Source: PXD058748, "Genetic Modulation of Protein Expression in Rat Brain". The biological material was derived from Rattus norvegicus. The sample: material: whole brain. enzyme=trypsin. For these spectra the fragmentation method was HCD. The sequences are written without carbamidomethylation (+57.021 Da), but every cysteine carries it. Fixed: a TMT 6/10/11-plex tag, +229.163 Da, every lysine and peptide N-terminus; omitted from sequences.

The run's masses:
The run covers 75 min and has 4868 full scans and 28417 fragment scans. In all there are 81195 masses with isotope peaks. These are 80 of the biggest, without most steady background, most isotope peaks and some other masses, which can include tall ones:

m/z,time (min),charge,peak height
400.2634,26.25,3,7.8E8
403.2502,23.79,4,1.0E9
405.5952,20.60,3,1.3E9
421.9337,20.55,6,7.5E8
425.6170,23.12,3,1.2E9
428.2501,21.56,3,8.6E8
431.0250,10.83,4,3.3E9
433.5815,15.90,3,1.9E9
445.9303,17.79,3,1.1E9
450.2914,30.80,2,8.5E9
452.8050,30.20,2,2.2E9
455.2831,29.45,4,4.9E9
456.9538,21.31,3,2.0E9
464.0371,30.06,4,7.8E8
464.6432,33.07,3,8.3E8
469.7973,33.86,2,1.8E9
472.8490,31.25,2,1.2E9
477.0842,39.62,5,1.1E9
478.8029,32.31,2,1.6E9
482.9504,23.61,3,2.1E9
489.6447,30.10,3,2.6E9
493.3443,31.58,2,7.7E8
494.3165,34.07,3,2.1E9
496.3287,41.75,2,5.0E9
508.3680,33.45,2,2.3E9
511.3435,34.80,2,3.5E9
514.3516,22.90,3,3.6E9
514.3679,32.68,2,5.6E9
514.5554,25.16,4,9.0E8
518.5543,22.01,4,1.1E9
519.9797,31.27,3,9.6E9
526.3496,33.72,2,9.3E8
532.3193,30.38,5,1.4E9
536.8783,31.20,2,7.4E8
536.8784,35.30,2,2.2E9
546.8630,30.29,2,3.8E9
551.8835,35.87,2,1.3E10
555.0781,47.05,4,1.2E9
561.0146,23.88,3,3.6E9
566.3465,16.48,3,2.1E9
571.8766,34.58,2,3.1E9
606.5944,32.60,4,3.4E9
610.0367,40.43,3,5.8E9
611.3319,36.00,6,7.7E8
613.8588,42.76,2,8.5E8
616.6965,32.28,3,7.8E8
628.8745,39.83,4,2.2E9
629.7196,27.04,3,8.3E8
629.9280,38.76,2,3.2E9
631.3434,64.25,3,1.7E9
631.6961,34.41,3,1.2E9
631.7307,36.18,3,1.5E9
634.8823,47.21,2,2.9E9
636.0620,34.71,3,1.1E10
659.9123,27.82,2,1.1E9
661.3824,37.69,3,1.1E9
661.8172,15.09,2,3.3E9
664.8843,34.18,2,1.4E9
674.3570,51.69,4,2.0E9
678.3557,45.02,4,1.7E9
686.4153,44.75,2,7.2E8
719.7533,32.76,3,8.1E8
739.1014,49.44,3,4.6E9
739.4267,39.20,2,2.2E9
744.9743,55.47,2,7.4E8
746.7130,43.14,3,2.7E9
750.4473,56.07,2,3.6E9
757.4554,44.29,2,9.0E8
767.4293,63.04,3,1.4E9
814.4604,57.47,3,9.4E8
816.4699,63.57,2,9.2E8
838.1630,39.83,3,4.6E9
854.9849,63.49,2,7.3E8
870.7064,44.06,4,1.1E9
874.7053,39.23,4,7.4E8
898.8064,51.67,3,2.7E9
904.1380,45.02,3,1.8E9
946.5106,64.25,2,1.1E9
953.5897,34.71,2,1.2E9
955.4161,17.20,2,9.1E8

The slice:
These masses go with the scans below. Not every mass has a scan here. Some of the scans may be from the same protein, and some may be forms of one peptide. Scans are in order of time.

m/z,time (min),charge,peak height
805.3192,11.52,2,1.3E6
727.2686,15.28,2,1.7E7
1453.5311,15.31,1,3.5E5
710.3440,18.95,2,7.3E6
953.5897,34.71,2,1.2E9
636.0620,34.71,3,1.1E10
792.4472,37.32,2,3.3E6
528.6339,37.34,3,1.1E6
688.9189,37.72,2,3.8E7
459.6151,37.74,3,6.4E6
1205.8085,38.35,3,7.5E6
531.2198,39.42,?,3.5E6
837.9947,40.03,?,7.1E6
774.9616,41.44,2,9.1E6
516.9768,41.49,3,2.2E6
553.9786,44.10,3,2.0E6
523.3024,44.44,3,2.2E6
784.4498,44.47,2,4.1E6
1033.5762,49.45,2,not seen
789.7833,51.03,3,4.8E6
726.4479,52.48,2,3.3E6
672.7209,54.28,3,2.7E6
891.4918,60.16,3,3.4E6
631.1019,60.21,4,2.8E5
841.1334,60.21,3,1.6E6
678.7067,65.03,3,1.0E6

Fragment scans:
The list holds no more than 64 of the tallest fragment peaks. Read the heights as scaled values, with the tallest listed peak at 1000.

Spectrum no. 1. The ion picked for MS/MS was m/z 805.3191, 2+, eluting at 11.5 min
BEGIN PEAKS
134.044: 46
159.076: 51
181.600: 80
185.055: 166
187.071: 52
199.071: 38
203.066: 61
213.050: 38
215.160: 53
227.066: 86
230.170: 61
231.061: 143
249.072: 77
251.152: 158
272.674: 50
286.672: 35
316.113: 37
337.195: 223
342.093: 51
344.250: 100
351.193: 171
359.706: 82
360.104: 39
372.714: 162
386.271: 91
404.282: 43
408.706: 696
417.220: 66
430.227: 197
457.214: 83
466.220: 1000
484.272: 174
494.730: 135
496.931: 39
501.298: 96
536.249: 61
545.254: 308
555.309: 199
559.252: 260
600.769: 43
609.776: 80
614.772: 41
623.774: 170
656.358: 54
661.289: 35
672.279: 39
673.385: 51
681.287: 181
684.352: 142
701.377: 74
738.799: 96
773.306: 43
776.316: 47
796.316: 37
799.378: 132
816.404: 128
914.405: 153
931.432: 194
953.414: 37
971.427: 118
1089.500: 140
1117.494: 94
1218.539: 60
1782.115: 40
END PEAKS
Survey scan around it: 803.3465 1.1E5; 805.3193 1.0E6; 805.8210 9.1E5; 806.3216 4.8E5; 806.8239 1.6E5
Peptide: RDAEDDGEEDDD
Est. probability: 0.99
Assigned peaks:
134.04	y1
249.07	y2
386.27	b1
501.30	b2
701.38	b4
816.40	b5
931.43	b6
466.22	b6^2
494.73	b7^2
1117.49	b8
559.25	b8^2
623.77	b9^2
681.29	b10^2
738.80	b11^2
231.06	y2-18
484.27	b2-17
555.31	b3-17
684.35	b4-17
799.38	b5-17
914.41	b6-17
457.21	b6-18^2
971.43	b7-17
614.77	b9-18^2
672.28	b10-18^2
673.39	a4
1089.50	a8
796.32	prec-18^2
159.08	int. DA-28
187.07	int. DA
316.11	int. DAE
342.09	int. EDD-18
360.10	int. EDD
230.17	cleaved tag

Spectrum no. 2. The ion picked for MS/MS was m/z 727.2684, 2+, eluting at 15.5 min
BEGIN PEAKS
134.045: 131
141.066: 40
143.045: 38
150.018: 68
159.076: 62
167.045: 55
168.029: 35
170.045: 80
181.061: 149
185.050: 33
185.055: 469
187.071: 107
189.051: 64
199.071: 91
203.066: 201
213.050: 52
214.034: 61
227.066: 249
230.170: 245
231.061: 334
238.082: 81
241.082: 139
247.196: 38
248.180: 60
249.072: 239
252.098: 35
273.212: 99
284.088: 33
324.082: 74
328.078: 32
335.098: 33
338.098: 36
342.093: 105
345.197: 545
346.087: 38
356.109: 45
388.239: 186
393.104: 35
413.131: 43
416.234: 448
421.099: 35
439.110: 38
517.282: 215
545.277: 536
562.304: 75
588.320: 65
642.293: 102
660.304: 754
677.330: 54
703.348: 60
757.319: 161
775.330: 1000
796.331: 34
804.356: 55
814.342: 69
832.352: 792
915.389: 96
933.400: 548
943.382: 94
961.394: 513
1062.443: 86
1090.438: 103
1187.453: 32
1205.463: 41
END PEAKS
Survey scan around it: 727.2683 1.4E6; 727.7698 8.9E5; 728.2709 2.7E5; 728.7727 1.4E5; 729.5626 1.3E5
Compared with scan 1, this peptide measures about 156.10 Da lighter. Shared peaks include scan 1's y1 and y2. Shifted by that mass: scan 1's b2 to 345.20 (b1 here), b4 to 545.28 (b3 here), b5 to 660.30 (b4 here), b6 to 775.33 (b5 here), b8 to 961.39 (b7 here).
Peptide: DAEDDGEEDDD
Est. probability: 0.99
Assigned peaks:
134.05	y1
249.07	y2
345.20	b1
416.23	b2
545.28	b3
660.30	b4
775.33	b5
832.35	b6
961.39	b7
1090.44	b8
1205.46	b9
231.06	y2-18
346.09	y3-18
642.29	b4-18
757.32	b5-18
814.34	b6-18
943.38	b7-18
1187.45	b9-18
388.24	a2
517.28	a3
804.36	a6
933.40	a7
1062.44	a8
159.08	int. GE-28
187.07	int. GE
230.17	cleaved tag

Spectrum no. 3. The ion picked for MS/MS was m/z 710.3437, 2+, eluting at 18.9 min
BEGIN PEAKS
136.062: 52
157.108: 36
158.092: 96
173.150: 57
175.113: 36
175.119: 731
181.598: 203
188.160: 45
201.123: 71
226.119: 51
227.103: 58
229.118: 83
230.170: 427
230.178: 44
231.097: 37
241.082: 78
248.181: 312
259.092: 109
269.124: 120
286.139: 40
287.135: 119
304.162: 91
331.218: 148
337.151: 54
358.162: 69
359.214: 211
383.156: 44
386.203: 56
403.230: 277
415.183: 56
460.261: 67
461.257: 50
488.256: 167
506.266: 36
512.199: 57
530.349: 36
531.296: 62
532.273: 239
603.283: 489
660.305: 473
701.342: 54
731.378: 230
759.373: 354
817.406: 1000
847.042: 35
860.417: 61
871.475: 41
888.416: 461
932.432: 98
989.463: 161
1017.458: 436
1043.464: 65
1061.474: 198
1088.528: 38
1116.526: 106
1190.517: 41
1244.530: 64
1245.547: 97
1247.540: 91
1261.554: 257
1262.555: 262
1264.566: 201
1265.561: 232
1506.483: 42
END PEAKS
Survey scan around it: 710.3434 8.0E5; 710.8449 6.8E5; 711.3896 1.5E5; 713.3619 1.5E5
Peptide: EEDGVEEVER
Est. probability: 0.99
Assigned peaks:
175.12	y1
304.16	y2
403.23	y3
532.27	y4
817.41	y7
932.43	y8
1061.47	y9
359.21	b1
488.26	b2
603.28	b3
660.31	b4
759.37	b5
888.42	b6
1017.46	b7
1116.53	b8
157.11	y1-18
158.09	y1-17
287.14	y2-17
386.20	y3-17
1043.46	y9-18
331.22	a1
460.26	a2
731.38	a5
860.42	a6
989.46	a7
1088.53	a8
701.34	prec-18^2
201.12	int. VE-28
229.12	int. VE
231.10	int. EE-28
241.08	int. EE-18
259.09	int. EE
286.14	int. GVE
358.16	int. VEE
415.18	int. GVEE
230.17	cleaved tag

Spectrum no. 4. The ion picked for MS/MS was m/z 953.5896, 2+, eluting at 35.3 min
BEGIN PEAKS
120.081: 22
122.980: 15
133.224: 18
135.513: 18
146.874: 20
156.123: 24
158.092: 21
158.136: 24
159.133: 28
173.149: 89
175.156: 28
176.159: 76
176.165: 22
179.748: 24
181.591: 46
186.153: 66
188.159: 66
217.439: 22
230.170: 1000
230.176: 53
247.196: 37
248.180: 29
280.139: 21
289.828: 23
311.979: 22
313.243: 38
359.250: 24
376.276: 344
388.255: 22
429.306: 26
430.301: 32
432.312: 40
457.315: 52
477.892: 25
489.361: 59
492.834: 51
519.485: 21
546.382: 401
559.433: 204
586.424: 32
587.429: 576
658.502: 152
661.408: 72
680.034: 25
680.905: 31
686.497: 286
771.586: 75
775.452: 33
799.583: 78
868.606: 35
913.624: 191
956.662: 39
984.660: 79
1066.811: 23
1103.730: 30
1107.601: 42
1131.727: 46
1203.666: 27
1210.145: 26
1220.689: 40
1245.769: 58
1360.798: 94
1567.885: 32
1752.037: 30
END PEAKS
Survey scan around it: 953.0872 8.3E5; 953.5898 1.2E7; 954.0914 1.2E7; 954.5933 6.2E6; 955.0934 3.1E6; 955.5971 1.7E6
Peptide: KVINAFNDGLK
Est. probability: 0.99
Assigned peaks:
376.28	y1
489.36	y2
546.38	y3
661.41	y4
775.45	y5
1107.60	y8
1220.69	y9
587.43	b1
686.50	b2
799.58	b3
913.62	b4
984.66	b5
492.83	b5^2
1131.73	b6
1245.77	b7
1360.80	b8
680.91	b8^2
359.25	y1-17
1203.67	y9-17
559.43	a1
658.50	a2
771.59	a3
956.66	a5
1103.73	a6
120.08	F immonium
230.17	cleaved tag

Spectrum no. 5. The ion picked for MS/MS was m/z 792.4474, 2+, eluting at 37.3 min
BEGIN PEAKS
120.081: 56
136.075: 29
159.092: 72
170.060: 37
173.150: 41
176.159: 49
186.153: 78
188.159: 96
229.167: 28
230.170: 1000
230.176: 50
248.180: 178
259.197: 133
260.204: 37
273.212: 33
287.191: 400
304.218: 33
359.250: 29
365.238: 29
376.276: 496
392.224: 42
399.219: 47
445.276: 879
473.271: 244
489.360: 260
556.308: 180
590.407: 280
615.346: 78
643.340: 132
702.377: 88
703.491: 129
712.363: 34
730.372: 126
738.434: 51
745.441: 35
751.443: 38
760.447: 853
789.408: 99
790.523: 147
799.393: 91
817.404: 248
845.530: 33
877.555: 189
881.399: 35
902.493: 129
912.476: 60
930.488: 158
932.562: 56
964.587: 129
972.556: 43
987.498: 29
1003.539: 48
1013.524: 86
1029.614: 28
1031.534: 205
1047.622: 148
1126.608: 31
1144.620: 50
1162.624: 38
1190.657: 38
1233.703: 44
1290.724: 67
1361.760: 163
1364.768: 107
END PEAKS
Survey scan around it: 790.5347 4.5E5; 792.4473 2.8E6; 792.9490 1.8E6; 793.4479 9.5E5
Peptide: GWM(ox)SSSLTLK
Est. probability: 0.99
Assigned peaks:
376.28	y1
489.36	y2
590.41	y3
703.49	y4
790.52	y5
877.56	y6
964.59	y7
287.19	b1
473.27	b2
881.40	b6
359.25	y1-17
1047.62	y8-64
1233.70	y9-64
556.31	b3-64
643.34	b4-64
730.37	b5-64
817.40	b6-64
930.49	b7-64
1031.53	b8-64
1144.62	b9-64
259.20	a1
445.28	a2
760.45	prec-64^2
159.09	W immonium
230.17	cleaved tag

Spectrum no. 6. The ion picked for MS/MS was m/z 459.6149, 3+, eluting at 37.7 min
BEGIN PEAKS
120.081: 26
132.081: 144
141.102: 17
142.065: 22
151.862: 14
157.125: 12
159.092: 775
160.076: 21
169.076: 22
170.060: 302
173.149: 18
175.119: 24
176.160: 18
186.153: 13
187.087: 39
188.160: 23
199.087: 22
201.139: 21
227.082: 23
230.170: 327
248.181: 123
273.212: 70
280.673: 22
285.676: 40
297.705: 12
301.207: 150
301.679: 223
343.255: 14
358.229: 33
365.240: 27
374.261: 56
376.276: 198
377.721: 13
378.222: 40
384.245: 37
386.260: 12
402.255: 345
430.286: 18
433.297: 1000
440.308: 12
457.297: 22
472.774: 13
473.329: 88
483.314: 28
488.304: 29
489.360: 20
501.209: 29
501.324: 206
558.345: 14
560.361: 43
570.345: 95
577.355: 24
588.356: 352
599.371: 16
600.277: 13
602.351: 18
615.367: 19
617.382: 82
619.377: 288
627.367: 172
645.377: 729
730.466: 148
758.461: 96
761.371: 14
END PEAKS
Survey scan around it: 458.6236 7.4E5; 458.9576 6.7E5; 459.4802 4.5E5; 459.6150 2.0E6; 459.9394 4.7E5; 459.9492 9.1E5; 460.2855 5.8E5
Peptide: ATVSGLWGK
Est. probability: 0.99
Assigned peaks:
376.28	y1
433.30	y2
619.38	y3
301.21	b1
402.26	b2
501.32	b3
588.36	b4
645.38	b5
758.46	b6
602.35	y3-17
301.68	y3-17^2
384.25	b2-18
483.31	b3-18
570.35	b4-18
627.37	b5-18
273.21	a1
374.26	a2
473.33	a3
560.36	a4
617.38	a5
730.47	a6
159.09	W immonium
230.17	cleaved tag

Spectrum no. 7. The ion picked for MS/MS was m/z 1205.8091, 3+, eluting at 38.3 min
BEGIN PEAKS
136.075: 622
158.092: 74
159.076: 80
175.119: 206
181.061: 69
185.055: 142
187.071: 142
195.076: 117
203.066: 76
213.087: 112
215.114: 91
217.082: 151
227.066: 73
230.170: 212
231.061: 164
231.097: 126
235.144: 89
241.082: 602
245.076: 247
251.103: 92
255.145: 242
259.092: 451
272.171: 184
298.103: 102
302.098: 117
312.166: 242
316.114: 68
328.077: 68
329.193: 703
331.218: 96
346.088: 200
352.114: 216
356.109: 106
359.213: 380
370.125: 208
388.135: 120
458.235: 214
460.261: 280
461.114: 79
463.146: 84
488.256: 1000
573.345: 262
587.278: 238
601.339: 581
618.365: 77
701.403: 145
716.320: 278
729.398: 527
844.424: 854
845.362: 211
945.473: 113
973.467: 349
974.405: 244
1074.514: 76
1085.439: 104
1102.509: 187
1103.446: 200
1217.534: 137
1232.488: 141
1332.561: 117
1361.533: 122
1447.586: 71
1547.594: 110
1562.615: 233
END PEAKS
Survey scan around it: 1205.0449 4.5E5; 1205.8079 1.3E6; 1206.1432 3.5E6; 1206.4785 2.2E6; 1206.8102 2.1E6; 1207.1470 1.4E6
Peptide: EEIQDEEDDDDYVDEGEEEEEEEEEGPR
Est. probability: 0.99
Assigned peaks:
175.12	y1
272.17	y2
329.19	y3
458.24	y4
587.28	y5
716.32	y6
845.36	y7
974.41	y8
1103.45	y9
1232.49	y10
1361.53	y11
1547.59	y13
359.21	b1
488.26	b2
601.34	b3
729.40	b4
844.42	b5
973.47	b6
1102.51	b7
1217.53	b8
1332.56	b9
1447.59	b10
1562.62	b11
158.09	y1-17
255.15	y2-17
312.17	y3-17
1085.44	y9-18
331.22	a1
460.26	a2
573.35	a3
701.40	a4
945.47	a6
1074.51	a7
159.08	int. EG-28
187.07	int. EG
203.07	int. DD-28
217.08	int. DE-28
227.07	int. DE-18
231.06	int. DD
231.10	int. EE-28
241.08	int. EE-18
245.08	int. DE
259.09	int. EE
298.10	int. EGE-18
302.10	int. DEG
316.11	int. EGE
346.09	int. DDD
370.13	int. EEE-18
388.14	int. EEE
461.11	int. DDDD
136.08	Y immonium
230.17	cleaved tag

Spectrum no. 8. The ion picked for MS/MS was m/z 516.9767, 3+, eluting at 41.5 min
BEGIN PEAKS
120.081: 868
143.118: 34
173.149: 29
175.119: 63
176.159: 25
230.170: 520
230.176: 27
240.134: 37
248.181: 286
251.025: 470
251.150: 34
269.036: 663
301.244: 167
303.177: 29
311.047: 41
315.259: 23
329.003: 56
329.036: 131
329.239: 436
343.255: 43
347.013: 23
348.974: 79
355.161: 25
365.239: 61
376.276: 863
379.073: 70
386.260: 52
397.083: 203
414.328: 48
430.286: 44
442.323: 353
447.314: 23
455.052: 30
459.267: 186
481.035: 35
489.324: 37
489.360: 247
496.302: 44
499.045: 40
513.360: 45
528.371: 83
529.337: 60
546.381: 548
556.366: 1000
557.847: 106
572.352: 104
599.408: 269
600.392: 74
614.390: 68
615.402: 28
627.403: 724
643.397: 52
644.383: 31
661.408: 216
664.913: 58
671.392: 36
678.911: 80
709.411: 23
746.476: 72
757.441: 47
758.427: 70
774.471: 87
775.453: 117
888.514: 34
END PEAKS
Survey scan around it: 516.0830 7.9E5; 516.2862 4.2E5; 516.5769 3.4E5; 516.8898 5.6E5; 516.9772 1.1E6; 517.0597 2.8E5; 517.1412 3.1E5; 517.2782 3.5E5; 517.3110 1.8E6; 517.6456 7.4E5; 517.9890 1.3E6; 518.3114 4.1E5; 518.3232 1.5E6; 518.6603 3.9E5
Compared with scan 4, the neutral mass is about 357.26 Da lighter. The peaks in common include scan 4's y1, y2, y3, y4 and y5. Moved by the same mass: that scan's b2 to 329.24 (b1 here), b3 to 442.32 (b2 here), b4 to 556.37 (b3 here), b5 to 627.40 (b4 here), b6 to 774.47 (b5 here).
Peptide: VINAFNDGLK
Est. probability: 0.99
Assigned peaks:
376.28	y1
489.36	y2
546.38	y3
661.41	y4
775.45	y5
329.24	b1
442.32	b2
556.37	b3
627.40	b4
774.47	b5
888.51	b6
643.40	y4-18
644.38	y4-17
758.43	y5-17
757.44	b5-17
301.24	a1
414.33	a2
528.37	a3
599.41	a4
746.48	a5
120.08	F immonium
230.17	cleaved tag

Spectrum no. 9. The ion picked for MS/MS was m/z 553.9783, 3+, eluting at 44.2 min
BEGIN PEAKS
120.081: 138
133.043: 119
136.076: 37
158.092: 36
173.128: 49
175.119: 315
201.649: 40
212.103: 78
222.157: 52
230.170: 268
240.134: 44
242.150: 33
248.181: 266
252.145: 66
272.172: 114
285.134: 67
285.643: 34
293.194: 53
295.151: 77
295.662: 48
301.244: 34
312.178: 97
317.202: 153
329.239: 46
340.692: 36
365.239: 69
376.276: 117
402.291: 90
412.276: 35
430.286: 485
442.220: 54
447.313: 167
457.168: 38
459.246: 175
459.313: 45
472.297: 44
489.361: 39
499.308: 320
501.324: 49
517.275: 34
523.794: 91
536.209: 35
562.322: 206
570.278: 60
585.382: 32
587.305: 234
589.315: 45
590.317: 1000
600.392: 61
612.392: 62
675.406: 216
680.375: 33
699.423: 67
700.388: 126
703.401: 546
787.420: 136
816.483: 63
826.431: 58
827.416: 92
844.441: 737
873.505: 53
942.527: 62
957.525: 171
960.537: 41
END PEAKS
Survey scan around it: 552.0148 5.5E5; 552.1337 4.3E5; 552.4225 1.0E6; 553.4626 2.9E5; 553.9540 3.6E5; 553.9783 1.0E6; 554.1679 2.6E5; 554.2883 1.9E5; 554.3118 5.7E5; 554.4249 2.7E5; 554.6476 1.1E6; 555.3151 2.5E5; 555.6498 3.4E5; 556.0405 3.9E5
Peptide: SICLLGSLQFHR
Est. probability: 0.99
Assigned peaks:
175.12	y1
312.18	y2
459.25	y3
587.31	y4
700.39	y5
787.42	y6
844.44	y7
957.53	y8
317.20	b1
430.29	b2
590.32	b3
703.40	b4
816.48	b5
873.51	b6
960.54	b7
158.09	y1-17
295.15	y2-17
442.22	y3-17
570.28	y4-17
285.64	y4-17^2
826.43	y7-18
827.42	y7-17
412.28	b2-18
942.53	b7-18
402.29	a2
562.32	a3
675.41	a4
242.15	int. LQ
285.13	int. FH
120.08	F immonium
133.04	C(cam) immonium
230.17	cleaved tag

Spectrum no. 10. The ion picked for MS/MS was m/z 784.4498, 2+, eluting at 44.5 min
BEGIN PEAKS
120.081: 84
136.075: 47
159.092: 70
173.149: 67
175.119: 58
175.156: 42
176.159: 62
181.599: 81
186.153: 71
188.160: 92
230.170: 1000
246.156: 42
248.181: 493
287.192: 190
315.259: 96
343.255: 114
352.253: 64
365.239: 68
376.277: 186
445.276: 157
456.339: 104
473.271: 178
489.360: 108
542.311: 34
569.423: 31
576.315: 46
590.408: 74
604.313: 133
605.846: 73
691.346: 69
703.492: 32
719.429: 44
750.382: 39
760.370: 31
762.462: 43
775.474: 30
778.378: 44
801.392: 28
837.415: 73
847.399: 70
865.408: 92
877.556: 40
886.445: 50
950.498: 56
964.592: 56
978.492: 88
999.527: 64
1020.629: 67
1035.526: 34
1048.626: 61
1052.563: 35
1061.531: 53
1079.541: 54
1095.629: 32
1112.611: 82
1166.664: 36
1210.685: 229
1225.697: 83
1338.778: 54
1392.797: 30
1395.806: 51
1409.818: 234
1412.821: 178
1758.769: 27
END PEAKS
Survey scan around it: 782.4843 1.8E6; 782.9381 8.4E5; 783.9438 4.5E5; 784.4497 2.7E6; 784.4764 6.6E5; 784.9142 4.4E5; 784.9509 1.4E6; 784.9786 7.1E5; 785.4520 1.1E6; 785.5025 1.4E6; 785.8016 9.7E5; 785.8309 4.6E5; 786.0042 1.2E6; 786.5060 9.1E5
Compared with scan 5, the neutral mass is about 16.00 Da lighter. Shared peaks include that scan's b1, b2, y1, y2, y3, y4, y6 and y7. Shifted by that mass: scan 5's b6 to 865.41.
Peptide: GWMSSSLTLK
Est. probability: 0.99
Assigned peaks:
376.28	y1
489.36	y2
590.41	y3
703.49	y4
877.56	y6
964.59	y7
1095.63	y8
287.19	b1
473.27	b2
604.31	b3
691.35	b4
778.38	b5
865.41	b6
978.49	b7
1079.54	b8
760.37	b5-18
847.40	b6-18
1061.53	b8-18
445.28	a2
576.32	a3
750.38	a5
837.42	a6
950.50	a7
159.09	W immonium
230.17	cleaved tag

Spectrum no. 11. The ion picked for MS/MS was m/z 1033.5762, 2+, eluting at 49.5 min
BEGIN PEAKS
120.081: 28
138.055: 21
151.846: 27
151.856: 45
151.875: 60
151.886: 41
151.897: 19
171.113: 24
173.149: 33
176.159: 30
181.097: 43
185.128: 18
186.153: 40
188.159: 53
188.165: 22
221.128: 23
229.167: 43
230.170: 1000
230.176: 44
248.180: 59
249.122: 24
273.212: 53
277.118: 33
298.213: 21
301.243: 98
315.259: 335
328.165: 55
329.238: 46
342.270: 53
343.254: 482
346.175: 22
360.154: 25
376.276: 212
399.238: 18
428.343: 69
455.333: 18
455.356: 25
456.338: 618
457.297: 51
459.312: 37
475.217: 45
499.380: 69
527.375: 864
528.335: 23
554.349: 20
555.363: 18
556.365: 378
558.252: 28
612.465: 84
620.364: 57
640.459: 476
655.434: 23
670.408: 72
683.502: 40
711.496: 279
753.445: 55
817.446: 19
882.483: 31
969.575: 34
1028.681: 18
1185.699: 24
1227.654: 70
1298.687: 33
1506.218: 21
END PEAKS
Peptide: ILALAPTFEM(ox)NPM(ox)K
Est. probability: 0.99
Assigned peaks:
376.28	y1
620.36	y3
343.25	b1
456.34	b2
527.38	b3
640.46	b4
711.50	b5
1185.70	b9
459.31	y2-64
556.37	y3-64
670.41	y4-64
817.45	y5-64
315.26	a1
428.34	a2
499.38	a3
612.47	a4
683.50	a5
185.13	int. LA
221.13	int. TF-28
249.12	int. TF
277.12	int. FE
298.21	int. LAL
328.17	int. PTF-18
346.18	int. PTF
475.22	int. PTFE
120.08	F immonium
230.17	cleaved tag

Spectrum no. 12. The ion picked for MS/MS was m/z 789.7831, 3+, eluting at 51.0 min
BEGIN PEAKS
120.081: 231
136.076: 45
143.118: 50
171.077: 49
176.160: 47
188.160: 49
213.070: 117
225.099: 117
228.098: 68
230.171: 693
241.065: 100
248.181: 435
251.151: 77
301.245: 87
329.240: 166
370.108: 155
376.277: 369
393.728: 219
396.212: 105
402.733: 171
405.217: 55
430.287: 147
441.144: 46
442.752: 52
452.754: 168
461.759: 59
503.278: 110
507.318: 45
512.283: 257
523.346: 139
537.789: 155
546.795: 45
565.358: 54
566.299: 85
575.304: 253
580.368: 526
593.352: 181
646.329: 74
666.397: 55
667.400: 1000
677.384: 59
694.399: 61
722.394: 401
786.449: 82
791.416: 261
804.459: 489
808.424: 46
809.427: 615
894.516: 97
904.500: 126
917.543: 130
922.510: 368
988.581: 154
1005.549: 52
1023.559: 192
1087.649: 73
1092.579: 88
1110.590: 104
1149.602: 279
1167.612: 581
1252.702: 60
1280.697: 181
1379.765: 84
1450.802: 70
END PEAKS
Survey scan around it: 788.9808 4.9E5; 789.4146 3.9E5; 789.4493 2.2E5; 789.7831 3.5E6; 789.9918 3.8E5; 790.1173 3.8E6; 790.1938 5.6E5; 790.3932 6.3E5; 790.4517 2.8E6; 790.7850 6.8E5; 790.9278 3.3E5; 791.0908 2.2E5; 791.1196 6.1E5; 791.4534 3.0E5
Peptide: VTYESLTSGIVAIHSGFK
Est. probability: 0.99
Assigned peaks:
376.28	y1
523.35	y2
580.37	y3
667.40	y4
804.46	y5
402.73	y5^2
917.54	y6
988.58	y7
1087.65	y8
329.24	b1
430.29	b2
593.35	b3
722.39	b4
809.43	b5
922.51	b6
1023.56	b7
1110.59	b8
1167.61	b9
1280.70	b10
1379.77	b11
1450.80	b12
786.45	y5-18
393.73	y5-18^2
791.42	b5-18
904.50	b6-18
1005.55	b7-18
1092.58	b8-18
1149.60	b9-18
301.25	a1
565.36	a3
694.40	a4
894.52	a6
1252.70	a10
225.10	int. HS
251.15	int. IH
120.08	F immonium
136.08	Y immonium
230.17	cleaved tag

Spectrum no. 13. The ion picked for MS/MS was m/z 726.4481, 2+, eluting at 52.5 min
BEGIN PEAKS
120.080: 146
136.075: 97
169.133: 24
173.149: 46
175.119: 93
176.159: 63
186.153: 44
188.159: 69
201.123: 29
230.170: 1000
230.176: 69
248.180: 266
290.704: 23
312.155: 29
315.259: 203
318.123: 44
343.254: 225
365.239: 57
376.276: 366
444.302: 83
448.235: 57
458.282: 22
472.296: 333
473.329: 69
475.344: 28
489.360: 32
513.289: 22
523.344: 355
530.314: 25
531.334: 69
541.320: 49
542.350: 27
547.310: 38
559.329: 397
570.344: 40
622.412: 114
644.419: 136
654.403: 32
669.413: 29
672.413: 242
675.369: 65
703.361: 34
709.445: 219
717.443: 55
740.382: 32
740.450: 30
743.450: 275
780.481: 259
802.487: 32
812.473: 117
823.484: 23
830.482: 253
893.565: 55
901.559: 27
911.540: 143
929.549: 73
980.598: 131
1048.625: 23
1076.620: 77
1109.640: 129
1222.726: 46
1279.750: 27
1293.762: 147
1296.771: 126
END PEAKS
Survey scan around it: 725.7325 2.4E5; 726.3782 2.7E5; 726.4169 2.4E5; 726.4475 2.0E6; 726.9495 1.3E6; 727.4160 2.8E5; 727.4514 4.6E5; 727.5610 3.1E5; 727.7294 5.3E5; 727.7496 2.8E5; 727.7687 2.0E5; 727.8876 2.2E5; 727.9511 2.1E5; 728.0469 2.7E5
Peptide: LESIASVFK
Est. probability: 0.99
Assigned peaks:
376.28	y1
523.34	y2
622.41	y3
709.45	y4
780.48	y5
893.57	y6
980.60	y7
1109.64	y8
343.25	b1
472.30	b2
559.33	b3
672.41	b4
743.45	b5
830.48	b6
929.55	b7
1076.62	b8
541.32	b3-18
654.40	b4-18
812.47	b6-18
911.54	b7-18
315.26	a1
444.30	a2
531.33	a3
644.42	a4
802.49	a6
901.56	a7
1048.63	a8
717.44	prec-18^2
201.12	int. SI
120.08	F immonium
230.17	cleaved tag

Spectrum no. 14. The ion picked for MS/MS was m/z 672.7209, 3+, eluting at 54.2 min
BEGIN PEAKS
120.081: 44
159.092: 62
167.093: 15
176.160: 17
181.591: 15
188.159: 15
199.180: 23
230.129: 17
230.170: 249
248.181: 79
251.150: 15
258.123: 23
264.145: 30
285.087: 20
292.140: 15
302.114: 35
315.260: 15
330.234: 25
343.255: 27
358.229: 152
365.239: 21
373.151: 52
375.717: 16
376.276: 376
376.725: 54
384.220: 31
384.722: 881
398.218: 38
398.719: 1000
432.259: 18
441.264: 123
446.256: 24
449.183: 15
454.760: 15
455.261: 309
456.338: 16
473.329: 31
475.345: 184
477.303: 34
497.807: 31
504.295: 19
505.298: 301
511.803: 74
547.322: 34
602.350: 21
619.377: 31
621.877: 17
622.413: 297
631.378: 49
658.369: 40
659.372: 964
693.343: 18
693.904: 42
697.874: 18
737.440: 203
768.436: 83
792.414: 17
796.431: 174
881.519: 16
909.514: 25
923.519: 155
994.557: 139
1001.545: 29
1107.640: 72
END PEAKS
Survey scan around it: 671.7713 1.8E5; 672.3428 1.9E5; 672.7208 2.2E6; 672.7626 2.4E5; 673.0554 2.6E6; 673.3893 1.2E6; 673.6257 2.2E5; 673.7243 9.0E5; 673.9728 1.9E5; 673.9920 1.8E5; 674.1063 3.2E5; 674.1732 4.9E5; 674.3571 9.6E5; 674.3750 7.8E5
Peptide: QFPGHLLAWDFVK
Est. probability: 0.99
Assigned peaks:
376.28	y1
475.35	y2
622.41	y3
737.44	y4
923.52	y5
994.56	y6
1107.64	y7
358.23	b1
505.30	b2
602.35	b3
659.37	b4
796.43	b5
398.72	b5^2
909.51	b6
455.26	b6^2
511.80	b7^2
547.32	b8^2
697.87	b10^2
446.26	b6-18^2
330.23	a1
477.30	a2
631.38	a4
768.44	a5
881.52	a6
230.13	int. AW-28
251.15	int. HL
258.12	int. AW
292.14	int. PGH
302.11	int. WD
373.15	int. AWD
449.18	int. WDF
120.08	F immonium
159.09	W immonium
230.17	cleaved tag

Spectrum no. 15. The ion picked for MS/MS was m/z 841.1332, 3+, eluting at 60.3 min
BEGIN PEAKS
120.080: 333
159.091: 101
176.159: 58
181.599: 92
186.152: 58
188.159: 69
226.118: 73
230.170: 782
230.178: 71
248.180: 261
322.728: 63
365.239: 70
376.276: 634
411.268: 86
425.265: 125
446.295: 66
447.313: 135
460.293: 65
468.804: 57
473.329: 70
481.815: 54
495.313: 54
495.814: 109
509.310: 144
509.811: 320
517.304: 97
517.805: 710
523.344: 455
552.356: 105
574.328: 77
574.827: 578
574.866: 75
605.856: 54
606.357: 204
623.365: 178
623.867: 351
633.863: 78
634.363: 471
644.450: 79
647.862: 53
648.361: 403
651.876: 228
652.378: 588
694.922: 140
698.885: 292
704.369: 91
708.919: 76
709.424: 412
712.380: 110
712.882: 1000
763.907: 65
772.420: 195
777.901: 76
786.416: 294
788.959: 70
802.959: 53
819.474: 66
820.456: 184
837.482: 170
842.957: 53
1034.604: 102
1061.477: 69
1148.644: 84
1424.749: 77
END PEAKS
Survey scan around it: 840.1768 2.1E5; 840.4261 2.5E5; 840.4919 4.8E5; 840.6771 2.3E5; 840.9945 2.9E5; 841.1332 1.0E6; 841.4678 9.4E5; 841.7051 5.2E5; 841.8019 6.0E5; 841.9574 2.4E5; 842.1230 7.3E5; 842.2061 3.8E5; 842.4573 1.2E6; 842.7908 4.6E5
Peptide: GKFQDNFEFIQWFK
Est. probability: 0.99
Assigned peaks:
376.28	y1
523.34	y2
709.42	y3
837.48	y4
644.45	b2
322.73	b2^2
460.29	b4^2
1034.60	b5
517.81	b5^2
1148.64	b6
574.83	b6^2
648.36	b7^2
1424.75	b8
712.88	b8^2
786.42	b9^2
842.96	b10^2
819.47	y4-18
820.46	y4-17
704.37	b8-17^2
777.90	b9-17^2
120.08	F immonium
159.09	W immonium
230.17	cleaved tag

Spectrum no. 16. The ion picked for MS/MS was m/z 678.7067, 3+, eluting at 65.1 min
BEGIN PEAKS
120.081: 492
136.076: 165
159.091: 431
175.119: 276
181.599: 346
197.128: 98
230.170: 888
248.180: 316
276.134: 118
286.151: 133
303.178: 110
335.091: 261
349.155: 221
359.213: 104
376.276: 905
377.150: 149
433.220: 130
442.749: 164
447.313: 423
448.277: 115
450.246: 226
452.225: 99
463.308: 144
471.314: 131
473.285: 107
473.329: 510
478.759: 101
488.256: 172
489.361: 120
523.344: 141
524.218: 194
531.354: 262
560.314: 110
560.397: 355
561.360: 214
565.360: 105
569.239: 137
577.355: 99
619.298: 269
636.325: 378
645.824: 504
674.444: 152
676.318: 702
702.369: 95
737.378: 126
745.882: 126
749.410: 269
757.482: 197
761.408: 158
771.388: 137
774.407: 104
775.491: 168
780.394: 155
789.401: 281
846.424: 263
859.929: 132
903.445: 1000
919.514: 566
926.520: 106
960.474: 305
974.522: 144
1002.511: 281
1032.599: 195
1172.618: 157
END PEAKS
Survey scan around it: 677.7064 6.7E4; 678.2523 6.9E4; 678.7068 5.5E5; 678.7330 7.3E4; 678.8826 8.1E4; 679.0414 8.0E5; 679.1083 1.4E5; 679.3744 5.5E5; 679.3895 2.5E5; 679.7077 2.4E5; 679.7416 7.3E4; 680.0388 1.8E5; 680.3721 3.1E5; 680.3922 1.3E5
Peptide: EEMGIGGVLGLLWFQR
Est. probability: 0.99
Assigned peaks:
175.12	y1
303.18	y2
450.25	y3
636.33	y4
749.41	y5
919.51	y7
1032.60	y8
359.21	b1
488.26	b2
619.30	b3
676.32	b4
789.40	b5
846.42	b6
903.45	b7
1002.51	b8
1172.62	b10
286.15	y2-17
433.22	y3-17
771.39	b5-18
761.41	a5
974.52	a8
276.13	int. FQ
120.08	F immonium
159.09	W immonium
230.17	cleaved tag
Probable second peptide in the scan: FALITWIGEDVSGLQR/3 at m/z 678.71, with b2 448.28, y4 473.29, y5 560.31, b3 561.36, b4 674.44, y7 774.41, b5 775.49, y9 960.47

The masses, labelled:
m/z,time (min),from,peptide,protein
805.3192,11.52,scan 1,RDAEDDGEEDDD,Anp32e
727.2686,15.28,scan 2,DAEDDGEEDDD,Anp32e
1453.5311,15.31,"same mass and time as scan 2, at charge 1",DAEDDGEEDDD,Anp32e
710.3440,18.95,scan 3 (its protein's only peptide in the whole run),EEDGVEEVER,Chd5 (rests on one peptide)
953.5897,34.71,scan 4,KVINAFNDGLK,Hemoglobin subunit beta-2 (P11517) (or a close relative)
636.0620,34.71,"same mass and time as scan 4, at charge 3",KVINAFNDGLK,Hemoglobin subunit beta-2 (P11517) (or a close relative)
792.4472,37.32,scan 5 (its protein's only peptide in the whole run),GWM(ox)SSSLTLK,Bcam (rests on one peptide)
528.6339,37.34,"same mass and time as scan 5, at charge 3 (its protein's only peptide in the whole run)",GWM(ox)SSSLTLK,Bcam (rests on one peptide)
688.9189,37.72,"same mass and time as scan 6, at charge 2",ATVSGLWGK,Hemoglobin subunit beta-2 (P11517) (or a close relative)
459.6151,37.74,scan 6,ATVSGLWGK,Hemoglobin subunit beta-2 (P11517) (or a close relative)
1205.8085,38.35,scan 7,EEIQDEEDDDDYVDEGEEEEEEEEEGPR,Anp32e
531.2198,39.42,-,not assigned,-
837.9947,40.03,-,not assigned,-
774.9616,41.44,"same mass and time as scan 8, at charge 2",VINAFNDGLK,Hemoglobin subunit beta-2 (P11517) (or a close relative)
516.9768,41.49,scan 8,VINAFNDGLK,Hemoglobin subunit beta-2 (P11517) (or a close relative)
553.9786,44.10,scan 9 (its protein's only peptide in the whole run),SICLLGSLQFHR,Rgs7bp (rests on one peptide)
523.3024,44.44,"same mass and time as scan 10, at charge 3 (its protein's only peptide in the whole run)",GWMSSSLTLK,Bcam (rests on one peptide)
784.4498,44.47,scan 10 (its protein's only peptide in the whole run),GWMSSSLTLK,Bcam (rests on one peptide)
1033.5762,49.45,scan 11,ILALAPTFEM(ox)NPM(ox)K,Cntn1
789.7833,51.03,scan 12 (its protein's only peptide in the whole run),VTYESLTSGIVAIHSGFK,Coq5 (rests on one peptide)
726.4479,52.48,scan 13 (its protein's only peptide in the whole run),LESIASVFK,Gpatch8 (rests on one peptide)
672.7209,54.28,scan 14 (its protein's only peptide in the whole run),QFPGHLLAWDFVK,Lnpep (rests on one peptide)
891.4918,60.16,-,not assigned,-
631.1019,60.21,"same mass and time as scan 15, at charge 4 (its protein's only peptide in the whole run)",GKFQDNFEFIQWFK,Mapre3 (rests on one peptide)
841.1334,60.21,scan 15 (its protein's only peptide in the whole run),GKFQDNFEFIQWFK,Mapre3 (rests on one peptide)
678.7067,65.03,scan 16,EEMGIGGVLGLLWFQR,Acly

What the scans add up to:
- Scans 1, 2 and 7: 3 peptides of Acidic leucine-rich nuclear phosphoprotein 32 family member E (Anp32e, Q5XIE0). These scans cover residues 214-241 and 247-258 of its 258 residues.
- Scans 4, 6 and 8: 3 peptides of Hemoglobin subunit beta-2 (P11517). These scans cover residues 10-18 and 67-77 of its 147 residues. 2 of the peptides could also come from a close relative.